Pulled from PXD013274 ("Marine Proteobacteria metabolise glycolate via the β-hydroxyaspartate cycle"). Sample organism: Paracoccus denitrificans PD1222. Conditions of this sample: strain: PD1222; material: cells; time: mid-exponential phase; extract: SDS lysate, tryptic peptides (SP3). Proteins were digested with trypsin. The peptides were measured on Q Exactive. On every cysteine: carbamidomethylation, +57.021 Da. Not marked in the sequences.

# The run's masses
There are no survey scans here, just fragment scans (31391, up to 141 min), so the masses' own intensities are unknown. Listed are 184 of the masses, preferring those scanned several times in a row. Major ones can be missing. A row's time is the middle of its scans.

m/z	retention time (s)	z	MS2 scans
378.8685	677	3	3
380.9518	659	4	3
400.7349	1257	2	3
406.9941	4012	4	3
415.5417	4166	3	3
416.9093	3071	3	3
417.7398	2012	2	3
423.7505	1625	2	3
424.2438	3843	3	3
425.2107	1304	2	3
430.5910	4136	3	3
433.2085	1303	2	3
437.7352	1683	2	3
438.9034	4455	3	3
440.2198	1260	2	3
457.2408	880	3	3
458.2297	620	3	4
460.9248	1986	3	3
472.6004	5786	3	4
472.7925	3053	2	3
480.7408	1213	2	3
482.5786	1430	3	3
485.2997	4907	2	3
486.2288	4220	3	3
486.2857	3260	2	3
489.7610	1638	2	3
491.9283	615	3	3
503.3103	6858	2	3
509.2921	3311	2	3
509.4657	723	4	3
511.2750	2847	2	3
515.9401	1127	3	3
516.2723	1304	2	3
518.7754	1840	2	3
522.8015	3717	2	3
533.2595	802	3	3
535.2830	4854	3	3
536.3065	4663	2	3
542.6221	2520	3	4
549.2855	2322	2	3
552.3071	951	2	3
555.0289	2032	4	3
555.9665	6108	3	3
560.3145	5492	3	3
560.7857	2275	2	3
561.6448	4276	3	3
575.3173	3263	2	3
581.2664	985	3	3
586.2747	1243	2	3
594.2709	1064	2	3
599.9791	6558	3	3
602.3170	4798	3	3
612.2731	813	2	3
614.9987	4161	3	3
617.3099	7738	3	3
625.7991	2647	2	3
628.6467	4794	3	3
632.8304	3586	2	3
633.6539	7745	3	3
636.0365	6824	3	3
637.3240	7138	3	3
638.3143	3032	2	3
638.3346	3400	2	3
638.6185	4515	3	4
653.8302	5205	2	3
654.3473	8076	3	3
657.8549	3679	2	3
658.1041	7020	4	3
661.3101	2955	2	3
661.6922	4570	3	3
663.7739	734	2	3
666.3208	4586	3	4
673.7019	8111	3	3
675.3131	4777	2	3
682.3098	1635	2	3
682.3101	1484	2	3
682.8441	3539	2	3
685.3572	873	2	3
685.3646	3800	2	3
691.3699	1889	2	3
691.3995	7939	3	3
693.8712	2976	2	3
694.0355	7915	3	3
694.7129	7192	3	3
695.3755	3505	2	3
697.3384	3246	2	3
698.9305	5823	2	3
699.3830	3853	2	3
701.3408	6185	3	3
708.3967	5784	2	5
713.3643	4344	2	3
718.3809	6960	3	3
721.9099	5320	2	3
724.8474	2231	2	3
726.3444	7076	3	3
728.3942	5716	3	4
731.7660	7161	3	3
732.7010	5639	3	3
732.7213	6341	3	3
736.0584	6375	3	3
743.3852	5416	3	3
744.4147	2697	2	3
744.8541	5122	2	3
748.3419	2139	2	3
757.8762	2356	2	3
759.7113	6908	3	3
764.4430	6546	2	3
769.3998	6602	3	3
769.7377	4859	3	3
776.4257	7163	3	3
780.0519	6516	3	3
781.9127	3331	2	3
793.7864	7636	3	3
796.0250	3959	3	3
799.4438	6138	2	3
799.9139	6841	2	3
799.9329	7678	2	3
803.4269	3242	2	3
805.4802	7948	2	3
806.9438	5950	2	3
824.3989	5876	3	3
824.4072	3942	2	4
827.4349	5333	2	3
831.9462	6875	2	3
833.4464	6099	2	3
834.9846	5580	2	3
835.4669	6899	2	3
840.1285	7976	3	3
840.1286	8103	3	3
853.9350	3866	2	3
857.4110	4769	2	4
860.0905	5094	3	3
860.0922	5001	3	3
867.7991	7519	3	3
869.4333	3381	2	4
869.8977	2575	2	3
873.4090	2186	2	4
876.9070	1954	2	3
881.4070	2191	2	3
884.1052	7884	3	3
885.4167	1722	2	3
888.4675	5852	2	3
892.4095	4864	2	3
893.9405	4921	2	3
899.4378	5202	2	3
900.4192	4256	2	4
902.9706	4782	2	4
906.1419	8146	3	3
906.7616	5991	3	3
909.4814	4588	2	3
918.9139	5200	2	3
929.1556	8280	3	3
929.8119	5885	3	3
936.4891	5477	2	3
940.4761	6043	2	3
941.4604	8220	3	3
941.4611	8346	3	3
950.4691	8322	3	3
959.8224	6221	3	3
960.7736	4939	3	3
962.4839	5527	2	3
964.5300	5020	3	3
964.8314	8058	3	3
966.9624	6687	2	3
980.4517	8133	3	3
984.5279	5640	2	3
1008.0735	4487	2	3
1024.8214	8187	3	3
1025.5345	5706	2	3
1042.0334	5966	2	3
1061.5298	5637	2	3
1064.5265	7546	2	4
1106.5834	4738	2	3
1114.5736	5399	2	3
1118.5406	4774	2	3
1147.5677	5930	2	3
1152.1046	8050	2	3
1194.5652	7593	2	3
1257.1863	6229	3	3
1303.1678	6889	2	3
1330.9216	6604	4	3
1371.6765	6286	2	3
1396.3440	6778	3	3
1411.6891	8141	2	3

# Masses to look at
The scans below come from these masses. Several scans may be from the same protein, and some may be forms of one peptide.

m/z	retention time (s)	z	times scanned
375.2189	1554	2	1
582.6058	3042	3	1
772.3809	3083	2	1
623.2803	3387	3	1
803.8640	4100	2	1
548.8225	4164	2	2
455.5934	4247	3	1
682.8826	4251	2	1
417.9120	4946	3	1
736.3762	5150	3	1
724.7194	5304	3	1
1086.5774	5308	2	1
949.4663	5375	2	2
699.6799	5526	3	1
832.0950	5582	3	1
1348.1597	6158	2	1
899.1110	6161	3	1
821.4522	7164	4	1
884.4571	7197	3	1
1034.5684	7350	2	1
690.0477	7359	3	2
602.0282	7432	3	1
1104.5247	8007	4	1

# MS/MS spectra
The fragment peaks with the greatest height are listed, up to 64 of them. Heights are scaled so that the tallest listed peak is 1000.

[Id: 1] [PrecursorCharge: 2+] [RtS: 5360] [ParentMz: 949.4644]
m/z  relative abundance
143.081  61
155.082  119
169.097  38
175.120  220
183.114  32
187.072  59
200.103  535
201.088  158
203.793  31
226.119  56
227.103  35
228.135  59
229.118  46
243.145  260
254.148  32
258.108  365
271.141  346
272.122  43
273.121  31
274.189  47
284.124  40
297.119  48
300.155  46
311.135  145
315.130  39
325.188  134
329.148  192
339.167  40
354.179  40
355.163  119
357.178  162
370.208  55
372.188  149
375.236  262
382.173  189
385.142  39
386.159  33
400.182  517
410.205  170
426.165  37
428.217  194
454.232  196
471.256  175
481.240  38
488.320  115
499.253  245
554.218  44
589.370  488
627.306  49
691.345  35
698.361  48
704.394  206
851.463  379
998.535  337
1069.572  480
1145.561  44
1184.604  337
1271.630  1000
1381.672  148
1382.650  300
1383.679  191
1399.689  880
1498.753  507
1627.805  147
Best candidate: AAGAEVQSDAFFDTITVR (99%)
Fragment matches: 143.081 is b2; 175.120 is y1; 187.072 is int(DA); 200.103 is b3; 201.088 is int(AE); 228.135 is int(VQ); 229.118 is int(EV); 243.145 is a4; 258.108 is int(GAE); 271.141 is b4; 274.189 is y2; 300.155 is int(AEV); 329.148 is int(AGAE); 339.167 is int(EVQ-H2O); 357.178 is int(EVQ); 372.188 is a5; 375.236 is y3; 382.173 is b5-H2O; 400.182 is b5; 428.217 is int(AEVQ); 471.256 is a6; 481.240 is b6-H2O; 488.320 is y4; 499.253 is b6; 589.370 is y5; 627.306 is b7; 691.345 is y12-H2O++; 704.394 is y6; 851.463 is y7; 998.535 is y8; 1069.572 is y9; 1184.604 is y10; 1271.630 is y11; 1381.672 is y12-H2O; 1382.650 is y12-NH3; 1399.689 is y12; 1498.753 is y13; 1627.805 is y14

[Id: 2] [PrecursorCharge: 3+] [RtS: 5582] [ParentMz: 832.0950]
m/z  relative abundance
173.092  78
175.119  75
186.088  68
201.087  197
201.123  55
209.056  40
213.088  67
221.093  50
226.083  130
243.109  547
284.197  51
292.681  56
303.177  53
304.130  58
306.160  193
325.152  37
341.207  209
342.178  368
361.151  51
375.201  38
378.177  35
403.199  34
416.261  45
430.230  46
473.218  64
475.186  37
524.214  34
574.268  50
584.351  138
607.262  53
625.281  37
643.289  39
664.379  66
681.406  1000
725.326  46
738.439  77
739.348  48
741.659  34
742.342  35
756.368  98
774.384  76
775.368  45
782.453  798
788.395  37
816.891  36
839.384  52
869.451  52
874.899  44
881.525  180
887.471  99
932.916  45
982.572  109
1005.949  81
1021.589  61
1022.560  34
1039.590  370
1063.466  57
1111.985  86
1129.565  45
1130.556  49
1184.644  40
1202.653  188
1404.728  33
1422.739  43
Best candidate: NQVMTSLIGQGYYGTVTPPAIQR (99%)
Fragment matches: 175.119 is y1; 186.088 is int(GQ); 201.123 is int(SL); 221.093 is int(GY); 226.083 is b2-NH3; 243.109 is b2; 284.197 is int(LIG); 292.681 is y5++; 303.177 is y2; 325.152 is b3-NH3; 341.207 is y6++; 342.178 is b3; 416.261 is y3; 473.218 is b4; 574.268 is b5; 584.351 is y5; 643.289 is b6-H2O; 664.379 is y6-NH3; 681.406 is y6; 756.368 is b7-H2O; 774.384 is b7; 782.453 is y7; 869.451 is b8-H2O; 881.525 is y8; 887.471 is b8; 982.572 is y9; 1021.589 is y10-H2O; 1022.560 is y10-NH3; 1039.590 is y10; 1129.565 is b11; 1184.644 is y11-H2O; 1202.653 is y11; 1404.728 is y13-H2O; 1422.739 is y13

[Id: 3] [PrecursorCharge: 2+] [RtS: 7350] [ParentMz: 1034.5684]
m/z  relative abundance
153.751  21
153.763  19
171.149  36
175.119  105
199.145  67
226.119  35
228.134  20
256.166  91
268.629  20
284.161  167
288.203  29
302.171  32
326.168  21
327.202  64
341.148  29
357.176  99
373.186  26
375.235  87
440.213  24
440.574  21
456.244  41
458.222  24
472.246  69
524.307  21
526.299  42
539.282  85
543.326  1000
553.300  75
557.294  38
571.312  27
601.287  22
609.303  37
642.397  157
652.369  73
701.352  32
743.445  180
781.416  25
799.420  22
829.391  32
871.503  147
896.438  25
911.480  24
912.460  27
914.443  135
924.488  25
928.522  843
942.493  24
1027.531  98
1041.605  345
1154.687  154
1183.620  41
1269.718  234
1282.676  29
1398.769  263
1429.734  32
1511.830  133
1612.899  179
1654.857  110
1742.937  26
Best candidate: VVGAETLEDLIGQTVPASIR (99%)
Fragment matches: 171.149 is a2; 175.119 is y1; 199.145 is b2; 228.134 is int(VGA); 256.166 is b3; 288.203 is y2; 327.202 is b4; 357.176 is int(VGAE); 375.235 is y3; 456.244 is b5; 526.299 is y5-NH3; 539.282 is b6-H2O; 543.326 is y5; 557.294 is b6; 642.397 is y6; 652.369 is b7-H2O; 743.445 is y7; 781.416 is b8-H2O; 799.420 is b8; 871.503 is y8; 896.438 is b9-H2O; 914.443 is b9; 928.522 is y9; 1027.531 is b10; 1041.605 is y10; 1154.687 is y11; 1269.718 is y12; 1398.769 is y13; 1511.830 is y14; 1612.899 is y15
Probably mixed in: STILPQFVGLTFGVYNGQK [z=2] - 302.171 is b3; 609.303 is y5; 912.460 is y8; 1183.620 is y11; 1282.676 is y12; 1654.857 is y15

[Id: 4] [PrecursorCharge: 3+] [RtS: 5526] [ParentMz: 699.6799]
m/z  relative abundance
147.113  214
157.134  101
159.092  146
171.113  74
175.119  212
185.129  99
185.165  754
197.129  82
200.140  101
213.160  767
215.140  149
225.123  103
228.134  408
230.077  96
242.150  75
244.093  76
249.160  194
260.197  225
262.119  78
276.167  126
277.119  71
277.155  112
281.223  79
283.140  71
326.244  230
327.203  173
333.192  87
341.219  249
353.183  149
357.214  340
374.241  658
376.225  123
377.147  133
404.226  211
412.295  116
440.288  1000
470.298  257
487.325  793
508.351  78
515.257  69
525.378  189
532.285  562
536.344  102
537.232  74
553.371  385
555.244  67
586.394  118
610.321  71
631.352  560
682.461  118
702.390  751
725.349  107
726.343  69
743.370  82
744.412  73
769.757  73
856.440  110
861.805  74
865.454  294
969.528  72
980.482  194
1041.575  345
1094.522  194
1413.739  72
Best candidate: ELQDSLGLFNDYAVQQTR (99%)
Fragment matches: 175.119 is y1; 215.140 is a2; 225.123 is b2-H2O; 276.167 is y2; 353.183 is b3-H2O; 377.147 is int(FND); 404.226 is y3; 515.257 is y4-NH3; 532.285 is y4; 555.244 is b5-H2O; 631.352 is y5; 702.390 is y6; 725.349 is b7-H2O; 856.440 is b8; 865.454 is y7; 980.482 is y8; 1094.522 is y9

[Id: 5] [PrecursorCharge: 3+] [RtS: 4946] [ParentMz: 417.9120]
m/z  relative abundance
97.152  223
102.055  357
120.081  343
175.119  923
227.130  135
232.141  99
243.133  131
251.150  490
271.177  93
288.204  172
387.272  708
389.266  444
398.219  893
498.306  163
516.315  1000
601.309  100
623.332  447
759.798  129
Best candidate: LHFPGALEVLR (99%)
Fragment matches: 102.055 is imm. E; 120.081 is imm. F; 175.119 is y1; 243.133 is int(LE); 251.150 is b2; 271.177 is y2-NH3; 288.204 is y2; 387.272 is y3; 398.219 is b3; 498.306 is y4-H2O; 516.315 is y4; 623.332 is b6

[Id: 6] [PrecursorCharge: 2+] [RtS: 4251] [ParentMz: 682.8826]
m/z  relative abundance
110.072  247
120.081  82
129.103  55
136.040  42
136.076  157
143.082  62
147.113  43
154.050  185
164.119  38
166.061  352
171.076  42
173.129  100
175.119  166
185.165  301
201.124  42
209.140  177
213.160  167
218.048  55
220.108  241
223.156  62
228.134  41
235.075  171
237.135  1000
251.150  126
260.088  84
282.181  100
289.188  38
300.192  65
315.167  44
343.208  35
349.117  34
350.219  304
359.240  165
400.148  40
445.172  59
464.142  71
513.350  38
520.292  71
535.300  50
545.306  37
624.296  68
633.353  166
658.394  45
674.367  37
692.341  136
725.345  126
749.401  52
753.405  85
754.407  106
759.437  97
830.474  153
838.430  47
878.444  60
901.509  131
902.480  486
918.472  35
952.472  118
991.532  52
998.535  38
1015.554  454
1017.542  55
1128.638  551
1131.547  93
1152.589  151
Best candidate: VHLNAATLADALR (90%)
Fragment matches: 110.072 is imm. H; 143.082 is int(AA); 175.119 is y1; 209.140 is a2; 223.156 is int(HL-CO); 228.134 is int(LN); 237.135 is b2; 251.150 is int(HL); 350.219 is b3; 359.240 is y3; 535.300 is b5; 545.306 is y5; 633.353 is y12++; 658.394 is y6; 674.367 is prec-NH3++; 759.437 is y7; 830.474 is y8; 901.509 is y9; 998.535 is y10-NH3; 1015.554 is y10; 1128.638 is y11
Probably mixed in: SM[Oxidation]NDPLGDMLTR [z=2] - 235.075 is b2; 349.117 is b3; 464.142 is b4; 520.292 is y4; 692.341 is y6; 902.480 is y8; 1131.547 is y10

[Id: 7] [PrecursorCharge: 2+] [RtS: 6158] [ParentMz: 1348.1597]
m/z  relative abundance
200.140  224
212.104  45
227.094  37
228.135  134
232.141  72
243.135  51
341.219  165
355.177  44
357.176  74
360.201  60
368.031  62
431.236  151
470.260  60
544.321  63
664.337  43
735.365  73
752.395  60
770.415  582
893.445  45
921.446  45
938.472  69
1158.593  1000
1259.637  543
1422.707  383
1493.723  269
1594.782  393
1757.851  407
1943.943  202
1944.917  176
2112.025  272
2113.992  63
Best candidate: NILENPAWYTAYTPYQPEIAQGR (99%)
Fragment matches: 200.140 is a2; 212.104 is int(NP); 228.135 is b2; 232.141 is y2; 243.135 is int(LE); 341.219 is b3; 355.177 is int(PAW); 357.176 is int(LEN); 360.201 is y3; 431.236 is y4; 470.260 is b4; 544.321 is y5; 664.337 is b6-NH3; 735.365 is b7-NH3; 752.395 is b7; 770.415 is y7; 921.446 is b8-NH3; 938.472 is b8; 1158.593 is y10; 1259.637 is y11; 1422.707 is y12; 1493.723 is y13; 1594.782 is y14; 1757.851 is y15; 1943.943 is y16; 2112.025 is y18

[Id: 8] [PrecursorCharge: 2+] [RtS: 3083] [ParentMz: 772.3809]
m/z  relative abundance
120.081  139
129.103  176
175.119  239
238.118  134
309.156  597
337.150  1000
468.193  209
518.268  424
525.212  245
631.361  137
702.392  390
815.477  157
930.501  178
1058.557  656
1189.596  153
Best candidate: EPGAMGADIAIGSAQR (99%)
Fragment matches: 175.119 is y1; 337.150 is b4-H2O; 468.193 is b5-H2O; 518.268 is y5; 525.212 is b6-H2O; 631.361 is y6; 702.392 is y7; 815.477 is y8; 930.501 is y9; 1058.557 is y11; 1189.596 is y12

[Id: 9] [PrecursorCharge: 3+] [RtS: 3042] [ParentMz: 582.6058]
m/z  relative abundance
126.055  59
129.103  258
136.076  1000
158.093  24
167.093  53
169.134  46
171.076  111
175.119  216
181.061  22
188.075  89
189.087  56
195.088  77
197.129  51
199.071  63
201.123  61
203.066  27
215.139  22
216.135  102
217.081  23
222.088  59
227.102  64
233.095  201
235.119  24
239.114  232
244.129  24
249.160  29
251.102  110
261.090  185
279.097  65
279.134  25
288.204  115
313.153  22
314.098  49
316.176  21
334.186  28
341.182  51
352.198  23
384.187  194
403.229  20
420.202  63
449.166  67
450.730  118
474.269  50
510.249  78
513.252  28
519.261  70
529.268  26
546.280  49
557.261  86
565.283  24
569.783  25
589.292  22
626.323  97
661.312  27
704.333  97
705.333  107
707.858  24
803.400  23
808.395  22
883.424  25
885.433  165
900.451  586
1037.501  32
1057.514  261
Best candidate: ESDYLTHPVFHMNR (99%)
Fragment matches: 136.076 is imm. Y; 158.093 is y1-NH3; 169.134 is int(PV-CO); 175.119 is y1; 189.087 is a2; 197.129 is int(PV); 199.071 is b2-H2O; 203.066 is int(SD); 215.139 is int(LT); 217.081 is b2; 235.119 is int(HP); 239.114 is int(TH); 251.102 is int(DY-CO); 279.097 is int(DY); 279.134 is y4++; 314.098 is b3-H2O; 334.186 is int(HPV); 352.198 is int(LTH); 420.202 is y3; 450.730 is y7++; 519.261 is y8++; 557.261 is y4; 569.783 is y9++; 626.323 is y10++; 704.333 is y5; 707.858 is y11++; 803.400 is y6; 883.424 is y7-NH3; 900.451 is y7; 1037.501 is y8

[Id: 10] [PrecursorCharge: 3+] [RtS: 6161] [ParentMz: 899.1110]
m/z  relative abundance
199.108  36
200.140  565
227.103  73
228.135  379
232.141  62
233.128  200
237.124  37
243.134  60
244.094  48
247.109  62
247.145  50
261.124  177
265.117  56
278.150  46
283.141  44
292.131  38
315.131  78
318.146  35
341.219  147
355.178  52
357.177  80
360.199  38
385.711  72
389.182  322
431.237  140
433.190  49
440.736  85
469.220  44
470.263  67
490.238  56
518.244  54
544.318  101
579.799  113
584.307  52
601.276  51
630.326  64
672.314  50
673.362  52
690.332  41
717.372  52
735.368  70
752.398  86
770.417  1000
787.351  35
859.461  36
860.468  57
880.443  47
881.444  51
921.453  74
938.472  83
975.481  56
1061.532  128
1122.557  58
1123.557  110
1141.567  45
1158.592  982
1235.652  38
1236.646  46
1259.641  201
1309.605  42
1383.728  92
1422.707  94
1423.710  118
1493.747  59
The same neutral mass as scan 7, at another charge and at about the same time. Shared peaks include scan 7's y3, y4, y5, y7, y10, y11, y12 and y13.
Best candidate: NILENPAWYTAYTPYQPEIAQGR (99%)
Fragment matches: 199.108 is int(TP); 200.140 is a2; 227.103 is int(PE); 228.135 is b2; 232.141 is y2; 233.128 is int(PY-CO); 237.124 is int(YT-CO); 243.134 is int(LE); 244.094 is int(EN); 247.109 is int(YT-H2O); 261.124 is int(PY); 265.117 is int(YT); 283.141 is int(NPA); 292.131 is int(YQ); 341.219 is b3; 355.178 is int(PAW); 357.177 is int(LEN); 360.199 is y3; 385.711 is y7++; 389.182 is int(PYQ); 431.237 is y4; 440.736 is y8-H2O++; 469.220 is int(NPAW); 470.263 is b4; 518.244 is int(PAWY); 544.318 is y5; 579.799 is y10++; 584.307 is b5; 630.326 is y11++; 673.362 is y6; 735.368 is b7-NH3; 752.398 is b7; 770.417 is y7; 881.444 is y8-NH3; 921.453 is b8-NH3; 938.472 is b8; 1061.532 is y9; 1141.567 is y10-NH3; 1158.592 is y10; 1259.641 is y11; 1422.707 is y12; 1423.710 is y12 iso1; 1493.747 is y13

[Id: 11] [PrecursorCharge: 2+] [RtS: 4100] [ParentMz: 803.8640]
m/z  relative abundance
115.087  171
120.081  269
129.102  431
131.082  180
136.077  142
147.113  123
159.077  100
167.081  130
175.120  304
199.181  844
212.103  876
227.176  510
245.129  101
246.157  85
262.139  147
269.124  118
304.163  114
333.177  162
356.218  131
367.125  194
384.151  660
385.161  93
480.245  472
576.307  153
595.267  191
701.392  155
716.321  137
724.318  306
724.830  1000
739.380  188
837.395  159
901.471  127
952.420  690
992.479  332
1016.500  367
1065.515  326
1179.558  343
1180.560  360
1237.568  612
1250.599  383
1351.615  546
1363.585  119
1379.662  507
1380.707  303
Best candidate: SAPNGDIDLEDFADK (99%)
Fragment matches: 120.081 is imm. F; 129.102 is y1-H2O; 131.082 is a2; 147.113 is y1; 159.077 is b2; 212.103 is int(PN); 262.139 is y2; 269.124 is int(PNG); 333.177 is y3; 384.151 is int(PNGD); 480.245 is y4; 595.267 is y5; 716.321 is y13-NH3++; 724.318 is y6; 724.830 is y13++; 837.395 is y7; 952.420 is y8; 1065.515 is y9; 1180.560 is y10; 1237.568 is y11; 1351.615 is y12

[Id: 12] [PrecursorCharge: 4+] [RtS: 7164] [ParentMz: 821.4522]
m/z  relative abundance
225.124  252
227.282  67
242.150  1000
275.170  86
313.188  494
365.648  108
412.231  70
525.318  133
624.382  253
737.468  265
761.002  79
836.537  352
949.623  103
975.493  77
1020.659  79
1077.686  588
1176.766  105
Best candidate: LQAFADDLGDAPHKLDIAQSVGALVIVLHQK (90%)
Fragment matches: 225.124 is b2-NH3; 242.150 is b2; 275.170 is y2; 313.188 is b3; 412.231 is y3; 525.318 is y4; 624.382 is y5; 737.468 is y6; 836.537 is y7; 949.623 is y8; 1020.659 is y9; 1077.686 is y10

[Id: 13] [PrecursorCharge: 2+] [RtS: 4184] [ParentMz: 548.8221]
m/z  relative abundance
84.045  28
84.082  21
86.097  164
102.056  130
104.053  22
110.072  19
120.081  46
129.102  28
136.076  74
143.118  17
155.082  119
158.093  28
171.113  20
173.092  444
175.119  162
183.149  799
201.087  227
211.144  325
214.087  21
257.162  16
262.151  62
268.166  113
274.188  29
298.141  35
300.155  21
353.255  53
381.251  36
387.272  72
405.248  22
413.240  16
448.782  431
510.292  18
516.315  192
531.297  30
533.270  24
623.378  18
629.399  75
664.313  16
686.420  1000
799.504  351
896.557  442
Best candidate: AEPLGIEIVR (99%)
Fragment matches: 84.045 is imm. E-H2O; 86.097 is imm. L/I; 102.056 is imm. E; 143.118 is int(LG-CO); 158.093 is y1-NH3; 171.113 is int(LG); 173.092 is a2; 175.119 is y1; 183.149 is int(PL-CO); 201.087 is b2; 211.144 is int(PL); 257.162 is y2-NH3; 268.166 is int(PLG); 274.188 is y2; 298.141 is b3; 300.155 is int(GIE); 381.251 is int(PLGI); 387.272 is y3; 413.240 is int(LGIE); 448.782 is y8++; 510.292 is int(PLGIE); 516.315 is y4; 623.378 is int(PLGIEI); 629.399 is y5; 686.420 is y6; 799.504 is y7; 896.557 is y8

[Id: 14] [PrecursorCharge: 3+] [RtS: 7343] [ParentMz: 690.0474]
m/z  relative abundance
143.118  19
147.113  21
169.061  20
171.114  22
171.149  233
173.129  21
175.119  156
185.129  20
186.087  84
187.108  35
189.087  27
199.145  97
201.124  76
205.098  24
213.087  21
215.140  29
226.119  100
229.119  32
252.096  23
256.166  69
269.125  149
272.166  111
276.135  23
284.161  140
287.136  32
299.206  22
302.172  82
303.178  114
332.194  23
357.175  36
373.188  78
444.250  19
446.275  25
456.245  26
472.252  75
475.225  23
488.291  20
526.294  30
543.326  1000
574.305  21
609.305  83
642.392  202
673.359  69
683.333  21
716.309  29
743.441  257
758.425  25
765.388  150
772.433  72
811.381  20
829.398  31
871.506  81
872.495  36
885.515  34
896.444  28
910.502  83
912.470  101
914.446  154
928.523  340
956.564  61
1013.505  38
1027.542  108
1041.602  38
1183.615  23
Same neutral mass as scan 3, at another charge and at about the same time. The peaks in common include that scan's b9, y1, y5, y6, y7, y8, y9 and y10.
Best candidate: VVGAETLEDLIGQTVPASIR (99%)
Fragment matches: 143.118 is int(IG-CO); 171.114 is int(IG); 171.149 is a2; 173.129 is int(TV-CO); 175.119 is y1; 186.087 is int(GQ); 199.145 is b2; 201.124 is int(TV); 215.140 is int(TL); 229.119 is int(DL); 256.166 is b3; 269.125 is int(GQT-H2O); 272.166 is y5++; 287.136 is int(GQT); 357.175 is int(VGAE); 446.275 is y4; 456.245 is b5; 526.294 is y5-NH3; 543.326 is y5; 642.392 is y6; 743.441 is y7; 871.506 is y8; 896.444 is b9-H2O; 914.446 is b9; 928.523 is y9; 1041.602 is y10
Probably mixed in: STILPQFVGLTFGVYNGQK [z=3] - 147.113 is y1; 189.087 is b2; 302.172 is b3; 332.194 is y3; 765.388 is y7; 1013.505 is y9; 1183.615 is y11

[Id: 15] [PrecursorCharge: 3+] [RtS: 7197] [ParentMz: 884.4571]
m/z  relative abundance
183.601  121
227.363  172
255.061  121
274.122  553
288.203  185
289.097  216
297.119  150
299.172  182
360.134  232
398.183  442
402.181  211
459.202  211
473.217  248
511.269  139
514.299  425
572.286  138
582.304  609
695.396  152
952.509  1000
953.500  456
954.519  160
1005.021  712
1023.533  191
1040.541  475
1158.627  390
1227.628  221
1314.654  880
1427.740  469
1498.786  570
Best candidate: LCQAVAPGGWLAISGFAPGHFPELR (99%)
Fragment matches: 274.122 is b2; 288.203 is y2; 289.097 is int(CQ); 299.172 is int(QAV); 360.134 is int(CQA); 398.183 is int(PGGW); 402.181 is b3; 459.202 is int(CQAV); 473.217 is b4; 511.269 is int(PGGWL); 514.299 is y4; 572.286 is b5; 582.304 is int(PGGWLA); 1005.021 is y19++; 1023.533 is y9; 1040.541 is y20++; 1227.628 is y11; 1314.654 is y12; 1427.740 is y13; 1498.786 is y14

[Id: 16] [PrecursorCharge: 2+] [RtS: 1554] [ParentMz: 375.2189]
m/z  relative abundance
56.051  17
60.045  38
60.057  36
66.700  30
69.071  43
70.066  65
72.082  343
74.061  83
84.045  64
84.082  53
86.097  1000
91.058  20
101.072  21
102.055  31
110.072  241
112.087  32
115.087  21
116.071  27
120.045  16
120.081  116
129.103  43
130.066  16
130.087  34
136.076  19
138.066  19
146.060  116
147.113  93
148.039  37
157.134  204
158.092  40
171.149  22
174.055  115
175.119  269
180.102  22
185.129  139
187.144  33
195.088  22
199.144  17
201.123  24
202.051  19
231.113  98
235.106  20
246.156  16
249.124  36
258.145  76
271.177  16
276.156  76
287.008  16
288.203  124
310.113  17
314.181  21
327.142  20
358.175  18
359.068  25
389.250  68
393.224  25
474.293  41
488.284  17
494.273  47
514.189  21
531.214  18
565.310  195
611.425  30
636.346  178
Best candidate: IAATFAR (99%)
Fragment matches: 74.061 is imm. T; 86.097 is imm. L/I; 112.087 is imm. R-NH3; 120.081 is imm. F; 157.134 is a2; 158.092 is y1-NH3; 175.119 is y1; 185.129 is b2; 231.113 is int(TF-H2O); 246.156 is y2; 249.124 is int(TF); 393.224 is y3; 494.273 is y4; 565.310 is y5; 636.346 is y6

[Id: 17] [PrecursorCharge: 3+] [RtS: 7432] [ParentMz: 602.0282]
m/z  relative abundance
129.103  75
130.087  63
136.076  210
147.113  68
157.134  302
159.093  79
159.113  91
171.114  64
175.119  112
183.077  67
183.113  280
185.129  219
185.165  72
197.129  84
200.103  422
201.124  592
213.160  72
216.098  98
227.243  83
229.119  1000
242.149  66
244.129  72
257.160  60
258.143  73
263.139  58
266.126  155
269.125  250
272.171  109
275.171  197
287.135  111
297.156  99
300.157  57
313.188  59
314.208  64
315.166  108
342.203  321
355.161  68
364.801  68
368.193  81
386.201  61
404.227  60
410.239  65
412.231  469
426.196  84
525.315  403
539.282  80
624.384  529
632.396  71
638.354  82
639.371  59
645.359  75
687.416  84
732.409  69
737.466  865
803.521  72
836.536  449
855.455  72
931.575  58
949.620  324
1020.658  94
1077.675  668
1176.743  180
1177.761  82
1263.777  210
Relative to scan 12, this peptide measures about 1478.72 Da lighter. Recurring here: that scan's y3, y4, y5, y6, y7, y8, y9 and y10.
Best candidate: LDIAQSVGALVIVLHQK (99%)
Fragment matches: 129.103 is y1-H2O; 130.087 is y1-NH3; 147.113 is y1; 157.134 is int(IA-CO); 185.129 is int(IA); 185.165 is int(LV-CO); 200.103 is int(AQ); 201.124 is a2; 213.160 is int(LV); 216.098 is int(QS); 229.119 is b2; 242.149 is int(GAL); 244.129 is int(SVG); 257.160 is y2-H2O; 258.143 is y2-NH3; 266.126 is int(HQ); 269.125 is int(AQS-H2O); 275.171 is y2; 287.135 is int(AQS); 297.156 is int(QSV-H2O); 300.157 is int(DIA); 313.188 is int(IAQ); 314.208 is a3; 315.166 is int(QSV); 342.203 is b3; 386.201 is int(AQSV); 412.231 is y3; 525.315 is y4; 624.384 is y5; 632.396 is y12++; 687.416 is y13-H2O++; 737.466 is y6; 836.536 is y7; 855.455 is b9; 949.620 is y8; 1020.658 is y9; 1077.675 is y10; 1176.743 is y11; 1263.777 is y12

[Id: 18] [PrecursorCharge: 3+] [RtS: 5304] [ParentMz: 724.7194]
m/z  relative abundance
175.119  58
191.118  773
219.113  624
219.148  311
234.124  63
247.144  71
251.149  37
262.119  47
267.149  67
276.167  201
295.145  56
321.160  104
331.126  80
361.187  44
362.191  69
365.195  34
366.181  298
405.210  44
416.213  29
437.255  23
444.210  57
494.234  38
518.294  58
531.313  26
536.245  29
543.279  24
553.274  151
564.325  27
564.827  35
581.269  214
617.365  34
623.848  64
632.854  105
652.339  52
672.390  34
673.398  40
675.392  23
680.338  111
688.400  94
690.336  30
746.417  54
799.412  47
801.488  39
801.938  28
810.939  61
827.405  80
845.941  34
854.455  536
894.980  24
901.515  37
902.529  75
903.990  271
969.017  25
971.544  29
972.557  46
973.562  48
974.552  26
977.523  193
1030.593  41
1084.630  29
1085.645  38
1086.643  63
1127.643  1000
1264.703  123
Best candidate: AFFVSENLHPQTIAVIETR (99%)
Fragment matches: 175.119 is y1; 191.118 is a2; 219.113 is b2; 219.148 is int(FV-CO); 247.144 is int(FV); 251.149 is int(LH); 267.149 is int(FF-CO); 276.167 is y2; 295.145 is int(FF); 331.126 is int(SEN); 365.195 is int(NLH); 366.181 is b3; 405.210 is y3; 444.210 is int(SENL); 494.234 is int(ENLH); 518.294 is y4; 564.325 is y10++; 564.827 is y10++ iso1; 617.365 is y5; 623.848 is y11-H2O++; 632.854 is y11++; 688.400 is y6; 746.417 is y13++; 801.488 is y7; 801.938 is y14-H2O++; 810.939 is y14++; 845.941 is y15-NH3++; 854.455 is y15++; 894.980 is y16-H2O++; 902.529 is y8; 903.990 is y16++; 969.017 is y17-NH3++; 977.523 is y17++; 1030.593 is y9; 1127.643 is y10; 1264.703 is y11

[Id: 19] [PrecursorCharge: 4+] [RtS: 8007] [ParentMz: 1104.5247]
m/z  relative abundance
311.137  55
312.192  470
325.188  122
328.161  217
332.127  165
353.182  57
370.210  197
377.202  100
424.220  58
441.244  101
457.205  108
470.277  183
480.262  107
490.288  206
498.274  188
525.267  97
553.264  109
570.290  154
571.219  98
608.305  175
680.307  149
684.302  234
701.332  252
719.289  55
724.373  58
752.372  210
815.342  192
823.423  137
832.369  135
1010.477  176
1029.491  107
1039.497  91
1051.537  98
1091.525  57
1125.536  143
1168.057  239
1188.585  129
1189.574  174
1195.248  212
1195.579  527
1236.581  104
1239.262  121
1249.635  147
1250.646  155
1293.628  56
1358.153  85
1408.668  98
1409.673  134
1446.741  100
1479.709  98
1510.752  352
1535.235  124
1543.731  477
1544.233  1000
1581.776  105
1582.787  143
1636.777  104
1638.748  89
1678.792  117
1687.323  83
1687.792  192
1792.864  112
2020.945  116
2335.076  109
Best candidate: LNAAAEMMPITWPEFGALHPFAPEDQAAGYHEVFADLTEK (90%)
Fragment matches: 312.192 is int(PIT); 328.161 is int(NAAA); 332.127 is int(AEM); 353.182 is b4-NH3; 370.210 is b4; 377.202 is y3; 424.220 is b5-NH3; 441.244 is b5; 490.288 is y4; 498.274 is int(PITW); 553.264 is b6-NH3; 570.290 is b6; 684.302 is b7-NH3; 701.332 is b7; 724.373 is int(PITWPE); 815.342 is b8-NH3; 823.423 is y7; 832.369 is b8; 1010.477 is y18++; 1029.491 is y28+++; 1051.537 is y9; 1091.525 is y29+++; 1125.536 is b11-H2O; 1168.057 is y21++; 1188.585 is y10; 1189.574 is b22-H2O++; 1195.248 is y32+++; 1195.579 is y32+++ iso1; 1236.581 is y22++; 1408.668 is y12; 1409.673 is b13-NH3; 1479.709 is y13; 1535.235 is y28-NH3++; 1543.731 is y28++; 1544.233 is y28++ iso1; 1636.777 is y29++; 1678.792 is y15; 1687.323 is y30++; 2335.076 is y21

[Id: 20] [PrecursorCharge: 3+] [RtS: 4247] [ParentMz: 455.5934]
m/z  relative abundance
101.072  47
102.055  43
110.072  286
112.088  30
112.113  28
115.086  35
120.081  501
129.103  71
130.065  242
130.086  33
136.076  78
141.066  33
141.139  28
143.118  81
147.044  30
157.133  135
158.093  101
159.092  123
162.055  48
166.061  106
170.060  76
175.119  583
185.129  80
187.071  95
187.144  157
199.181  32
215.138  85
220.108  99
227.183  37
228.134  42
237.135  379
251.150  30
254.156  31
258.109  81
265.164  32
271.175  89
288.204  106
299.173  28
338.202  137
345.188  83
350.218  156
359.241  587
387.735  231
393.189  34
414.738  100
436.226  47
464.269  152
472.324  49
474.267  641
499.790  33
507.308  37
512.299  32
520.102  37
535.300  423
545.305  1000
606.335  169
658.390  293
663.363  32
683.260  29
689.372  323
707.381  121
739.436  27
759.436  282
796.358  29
Same neutral mass as scan 6, at another charge and at about the same time. Shared peaks include scan 6's b2, b3, b5, y1, y3, y5, y6 and y7.
Best candidate: VHLNAATLADALR (99%)
Fragment matches: 110.072 is imm. H; 112.088 is imm. R-NH3; 157.133 is int(LA-CO); 158.093 is y1-NH3; 175.119 is y1; 185.129 is int(LA); 187.071 is int(AD); 187.144 is int(TL-CO); 215.138 is int(TL); 228.134 is int(LN); 237.135 is b2; 251.150 is int(HL); 258.109 is int(ADA); 271.175 is y2-NH3; 288.204 is y2; 299.173 is int(LNA); 345.188 is b7-H2O++; 350.218 is b3; 359.241 is y3; 474.267 is y4; 507.308 is a5; 535.300 is b5; 545.305 is y5; 606.335 is b6; 658.390 is y6; 689.372 is b7-H2O; 707.381 is b7; 759.436 is y7

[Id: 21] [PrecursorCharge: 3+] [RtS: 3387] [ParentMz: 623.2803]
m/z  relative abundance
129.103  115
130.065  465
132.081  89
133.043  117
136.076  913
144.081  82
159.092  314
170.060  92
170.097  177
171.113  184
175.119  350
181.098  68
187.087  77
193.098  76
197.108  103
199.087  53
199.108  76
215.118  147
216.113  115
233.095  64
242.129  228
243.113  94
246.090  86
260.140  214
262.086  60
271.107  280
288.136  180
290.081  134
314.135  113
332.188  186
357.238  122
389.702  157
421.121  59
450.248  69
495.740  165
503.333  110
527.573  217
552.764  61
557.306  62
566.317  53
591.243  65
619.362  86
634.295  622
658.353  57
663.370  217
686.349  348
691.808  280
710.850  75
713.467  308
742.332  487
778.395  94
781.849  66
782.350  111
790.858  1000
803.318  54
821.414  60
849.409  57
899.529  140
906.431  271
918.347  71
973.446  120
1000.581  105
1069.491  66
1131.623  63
Best candidate: WTPTDYNPDDFANRR (90%)
Fragment matches: 136.076 is imm. Y; 159.092 is imm. W; 171.113 is int(TP-CO); 175.119 is y1; 181.098 is int(TP-H2O); 199.108 is int(TP); 260.140 is a2; 288.136 is b2; 314.135 is int(PTD); 332.188 is y5++; 389.702 is y6++; 495.740 is y8++; 527.573 is y13+++; 552.764 is y9++; 591.243 is int(PTDYN); 634.295 is y10++; 663.370 is y5; 691.808 is y11++; 742.332 is y12++; 778.395 is y6; 781.849 is y13-H2O++; 782.350 is y13-NH3++; 790.858 is y13++; 973.446 is y8-NH3
Probably mixed in: RIETGEYGYCEMTGEPISLKR [z=4] - 503.333 is y4; 557.306 is b5; 686.349 is b6; 713.467 is y6; 849.409 is b7; 899.529 is y8; 906.431 is b8; 1000.581 is y9; 1069.491 is b9; 1131.623 is y10

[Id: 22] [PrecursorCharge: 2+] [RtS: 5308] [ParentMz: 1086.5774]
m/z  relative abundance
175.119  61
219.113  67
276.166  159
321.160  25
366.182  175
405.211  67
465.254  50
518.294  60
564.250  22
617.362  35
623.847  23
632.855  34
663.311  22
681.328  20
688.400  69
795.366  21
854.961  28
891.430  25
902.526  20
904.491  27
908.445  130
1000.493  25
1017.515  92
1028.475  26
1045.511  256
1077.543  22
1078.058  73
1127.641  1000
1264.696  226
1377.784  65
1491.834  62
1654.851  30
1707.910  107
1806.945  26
The same neutral mass as scan 18, in a different charge state and at about the same time. Recurring here: scan 18's y3, y4, y5, y6, y8, y10, y11 and y11++.
Best candidate: AFFVSENLHPQTIAVIETR (99%)
Fragment matches: 175.119 is y1; 219.113 is b2; 276.166 is y2; 366.182 is b3; 405.211 is y3; 465.254 is b4; 518.294 is y4; 617.362 is y5; 623.847 is y11-H2O++; 632.855 is y11++; 663.311 is b6-H2O; 681.328 is b6; 688.400 is y6; 795.366 is b7; 891.430 is b8-NH3; 902.526 is y8; 908.445 is b8; 1017.515 is a9; 1028.475 is b9-NH3; 1045.511 is b9; 1078.058 is prec-NH3++; 1127.641 is y10; 1264.696 is y11; 1377.784 is y12; 1491.834 is y13; 1654.851 is b15; 1707.910 is y15

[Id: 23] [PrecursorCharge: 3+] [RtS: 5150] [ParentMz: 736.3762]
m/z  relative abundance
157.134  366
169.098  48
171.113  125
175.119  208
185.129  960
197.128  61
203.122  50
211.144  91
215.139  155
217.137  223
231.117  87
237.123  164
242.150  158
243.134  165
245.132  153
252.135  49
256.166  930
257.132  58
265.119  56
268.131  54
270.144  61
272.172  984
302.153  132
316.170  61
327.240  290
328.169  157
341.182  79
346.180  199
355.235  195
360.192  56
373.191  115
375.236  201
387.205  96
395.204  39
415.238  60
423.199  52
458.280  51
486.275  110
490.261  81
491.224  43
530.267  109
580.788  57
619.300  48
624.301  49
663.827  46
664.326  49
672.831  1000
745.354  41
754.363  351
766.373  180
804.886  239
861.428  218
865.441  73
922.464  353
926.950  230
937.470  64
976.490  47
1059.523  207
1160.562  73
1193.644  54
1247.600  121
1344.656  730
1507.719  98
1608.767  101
Best candidate: LAAVMITYPSTHGVFEDTVR (99%)
Fragment matches: 157.134 is a2; 171.113 is int(AV); 175.119 is y1; 185.129 is b2; 197.128 is int(IT-H2O); 203.122 is int(VM-CO); 215.139 is int(IT); 217.137 is int(MI-CO); 231.117 is int(VM); 237.123 is y4-NH3++; 242.150 is int(AAV); 245.132 is int(MI); 256.166 is b3; 265.119 is int(TY); 302.153 is int(AVM); 327.240 is a4; 328.169 is int(MIT-H2O); 346.180 is int(MIT); 355.235 is b4; 373.191 is int(AAVM); 375.236 is y3; 395.204 is int(THGV); 415.238 is int(AVMI); 423.199 is int(PSTH); 458.280 is a5; 486.275 is b5; 490.261 is y4; 530.267 is y9++; 580.788 is y10++; 619.300 is y5; 624.301 is y11++; 663.827 is y12-H2O++; 664.326 is y12-H2O++ iso1; 672.831 is y12++; 745.354 is y13-H2O++; 754.363 is y13++; 766.373 is y6; 804.886 is y14++; 861.428 is y15++; 865.441 is y7; 922.464 is y8; 926.950 is y16++; 976.490 is y17++; 1059.523 is y9; 1160.562 is y10; 1247.600 is y11; 1344.656 is y12; 1507.719 is y13; 1608.767 is y14

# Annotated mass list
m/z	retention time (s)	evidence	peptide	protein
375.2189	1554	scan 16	IAATFAR	CHAD domain containing protein (A1AY45)
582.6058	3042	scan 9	ESDYLTHPVFHMNR	gcvP
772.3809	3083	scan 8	EPGAMGADIAIGSAQR	gcvP
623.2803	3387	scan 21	WTPTDYNPDDFANRR	gcvP
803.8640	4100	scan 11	SAPNGDIDLEDFADK	gcvP
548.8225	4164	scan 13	AEPLGIEIVR	gcvP
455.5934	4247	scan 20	VHLNAATLADALR	gcvP
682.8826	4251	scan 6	VHLNAATLADALR	gcvP
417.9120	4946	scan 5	LHFPGALEVLR	Methyltransferase type 11 (A1B661)
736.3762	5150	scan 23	LAAVMITYPSTHGVFEDTVR	gcvP
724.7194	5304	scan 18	AFFVSENLHPQTIAVIETR	gcvP
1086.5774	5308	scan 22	AFFVSENLHPQTIAVIETR	gcvP
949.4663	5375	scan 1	AAGAEVQSDAFFDTITVR	gcvP
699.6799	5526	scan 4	ELQDSLGLFNDYAVQQTR	CHAD domain containing protein (A1AY45)
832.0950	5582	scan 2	NQVMTSLIGQGYYGTVTPPAIQR	gcvP
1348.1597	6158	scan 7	NILENPAWYTAYTPYQPEIAQGR	gcvP
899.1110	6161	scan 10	NILENPAWYTAYTPYQPEIAQGR	gcvP
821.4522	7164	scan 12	LQAFADDLGDAPHKLDIAQSVGALVIVLHQK	CHAD domain containing protein (A1AY45)
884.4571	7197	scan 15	LCQAVAPGGWLAISGFAPGHFPELR	Methyltransferase type 11 (A1B661)
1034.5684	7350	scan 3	VVGAETLEDLIGQTVPASIR	gcvP
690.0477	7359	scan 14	VVGAETLEDLIGQTVPASIR	gcvP
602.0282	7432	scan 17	LDIAQSVGALVIVLHQK	CHAD domain containing protein (A1AY45)
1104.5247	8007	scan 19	LNAAAEMMPITWPEFGALHPFAPEDQAAGYHEVFADLTEK	gcvP

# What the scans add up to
- Scans 1, 2, 3, 6, 7, 8, 9, 10, 11, 13, 14, 18, 19, 20, 21, 22 and 23: 13 peptides of Glycine dehydrogenase (decarboxylating) (gcvP, A1B4J2). These scans cover residues 4-18, 33-52, 78-123, 171-199, 253-268, 360-390, 458-471, 504-543, 611-625 and 633-652 of its 942 residues.
- Scans 4, 12, 16 and 17: 4 peptides of CHAD domain containing protein (Pden_0072, A1AY45). These scans cover residues 423-471 and 479-485 of its 505 residues.
- Scans 5 and 15: 2 peptides of Methyltransferase type 11 (Pden_2921, A1B661). These scans cover residues 124-148 and 185-195 of its 247 residues.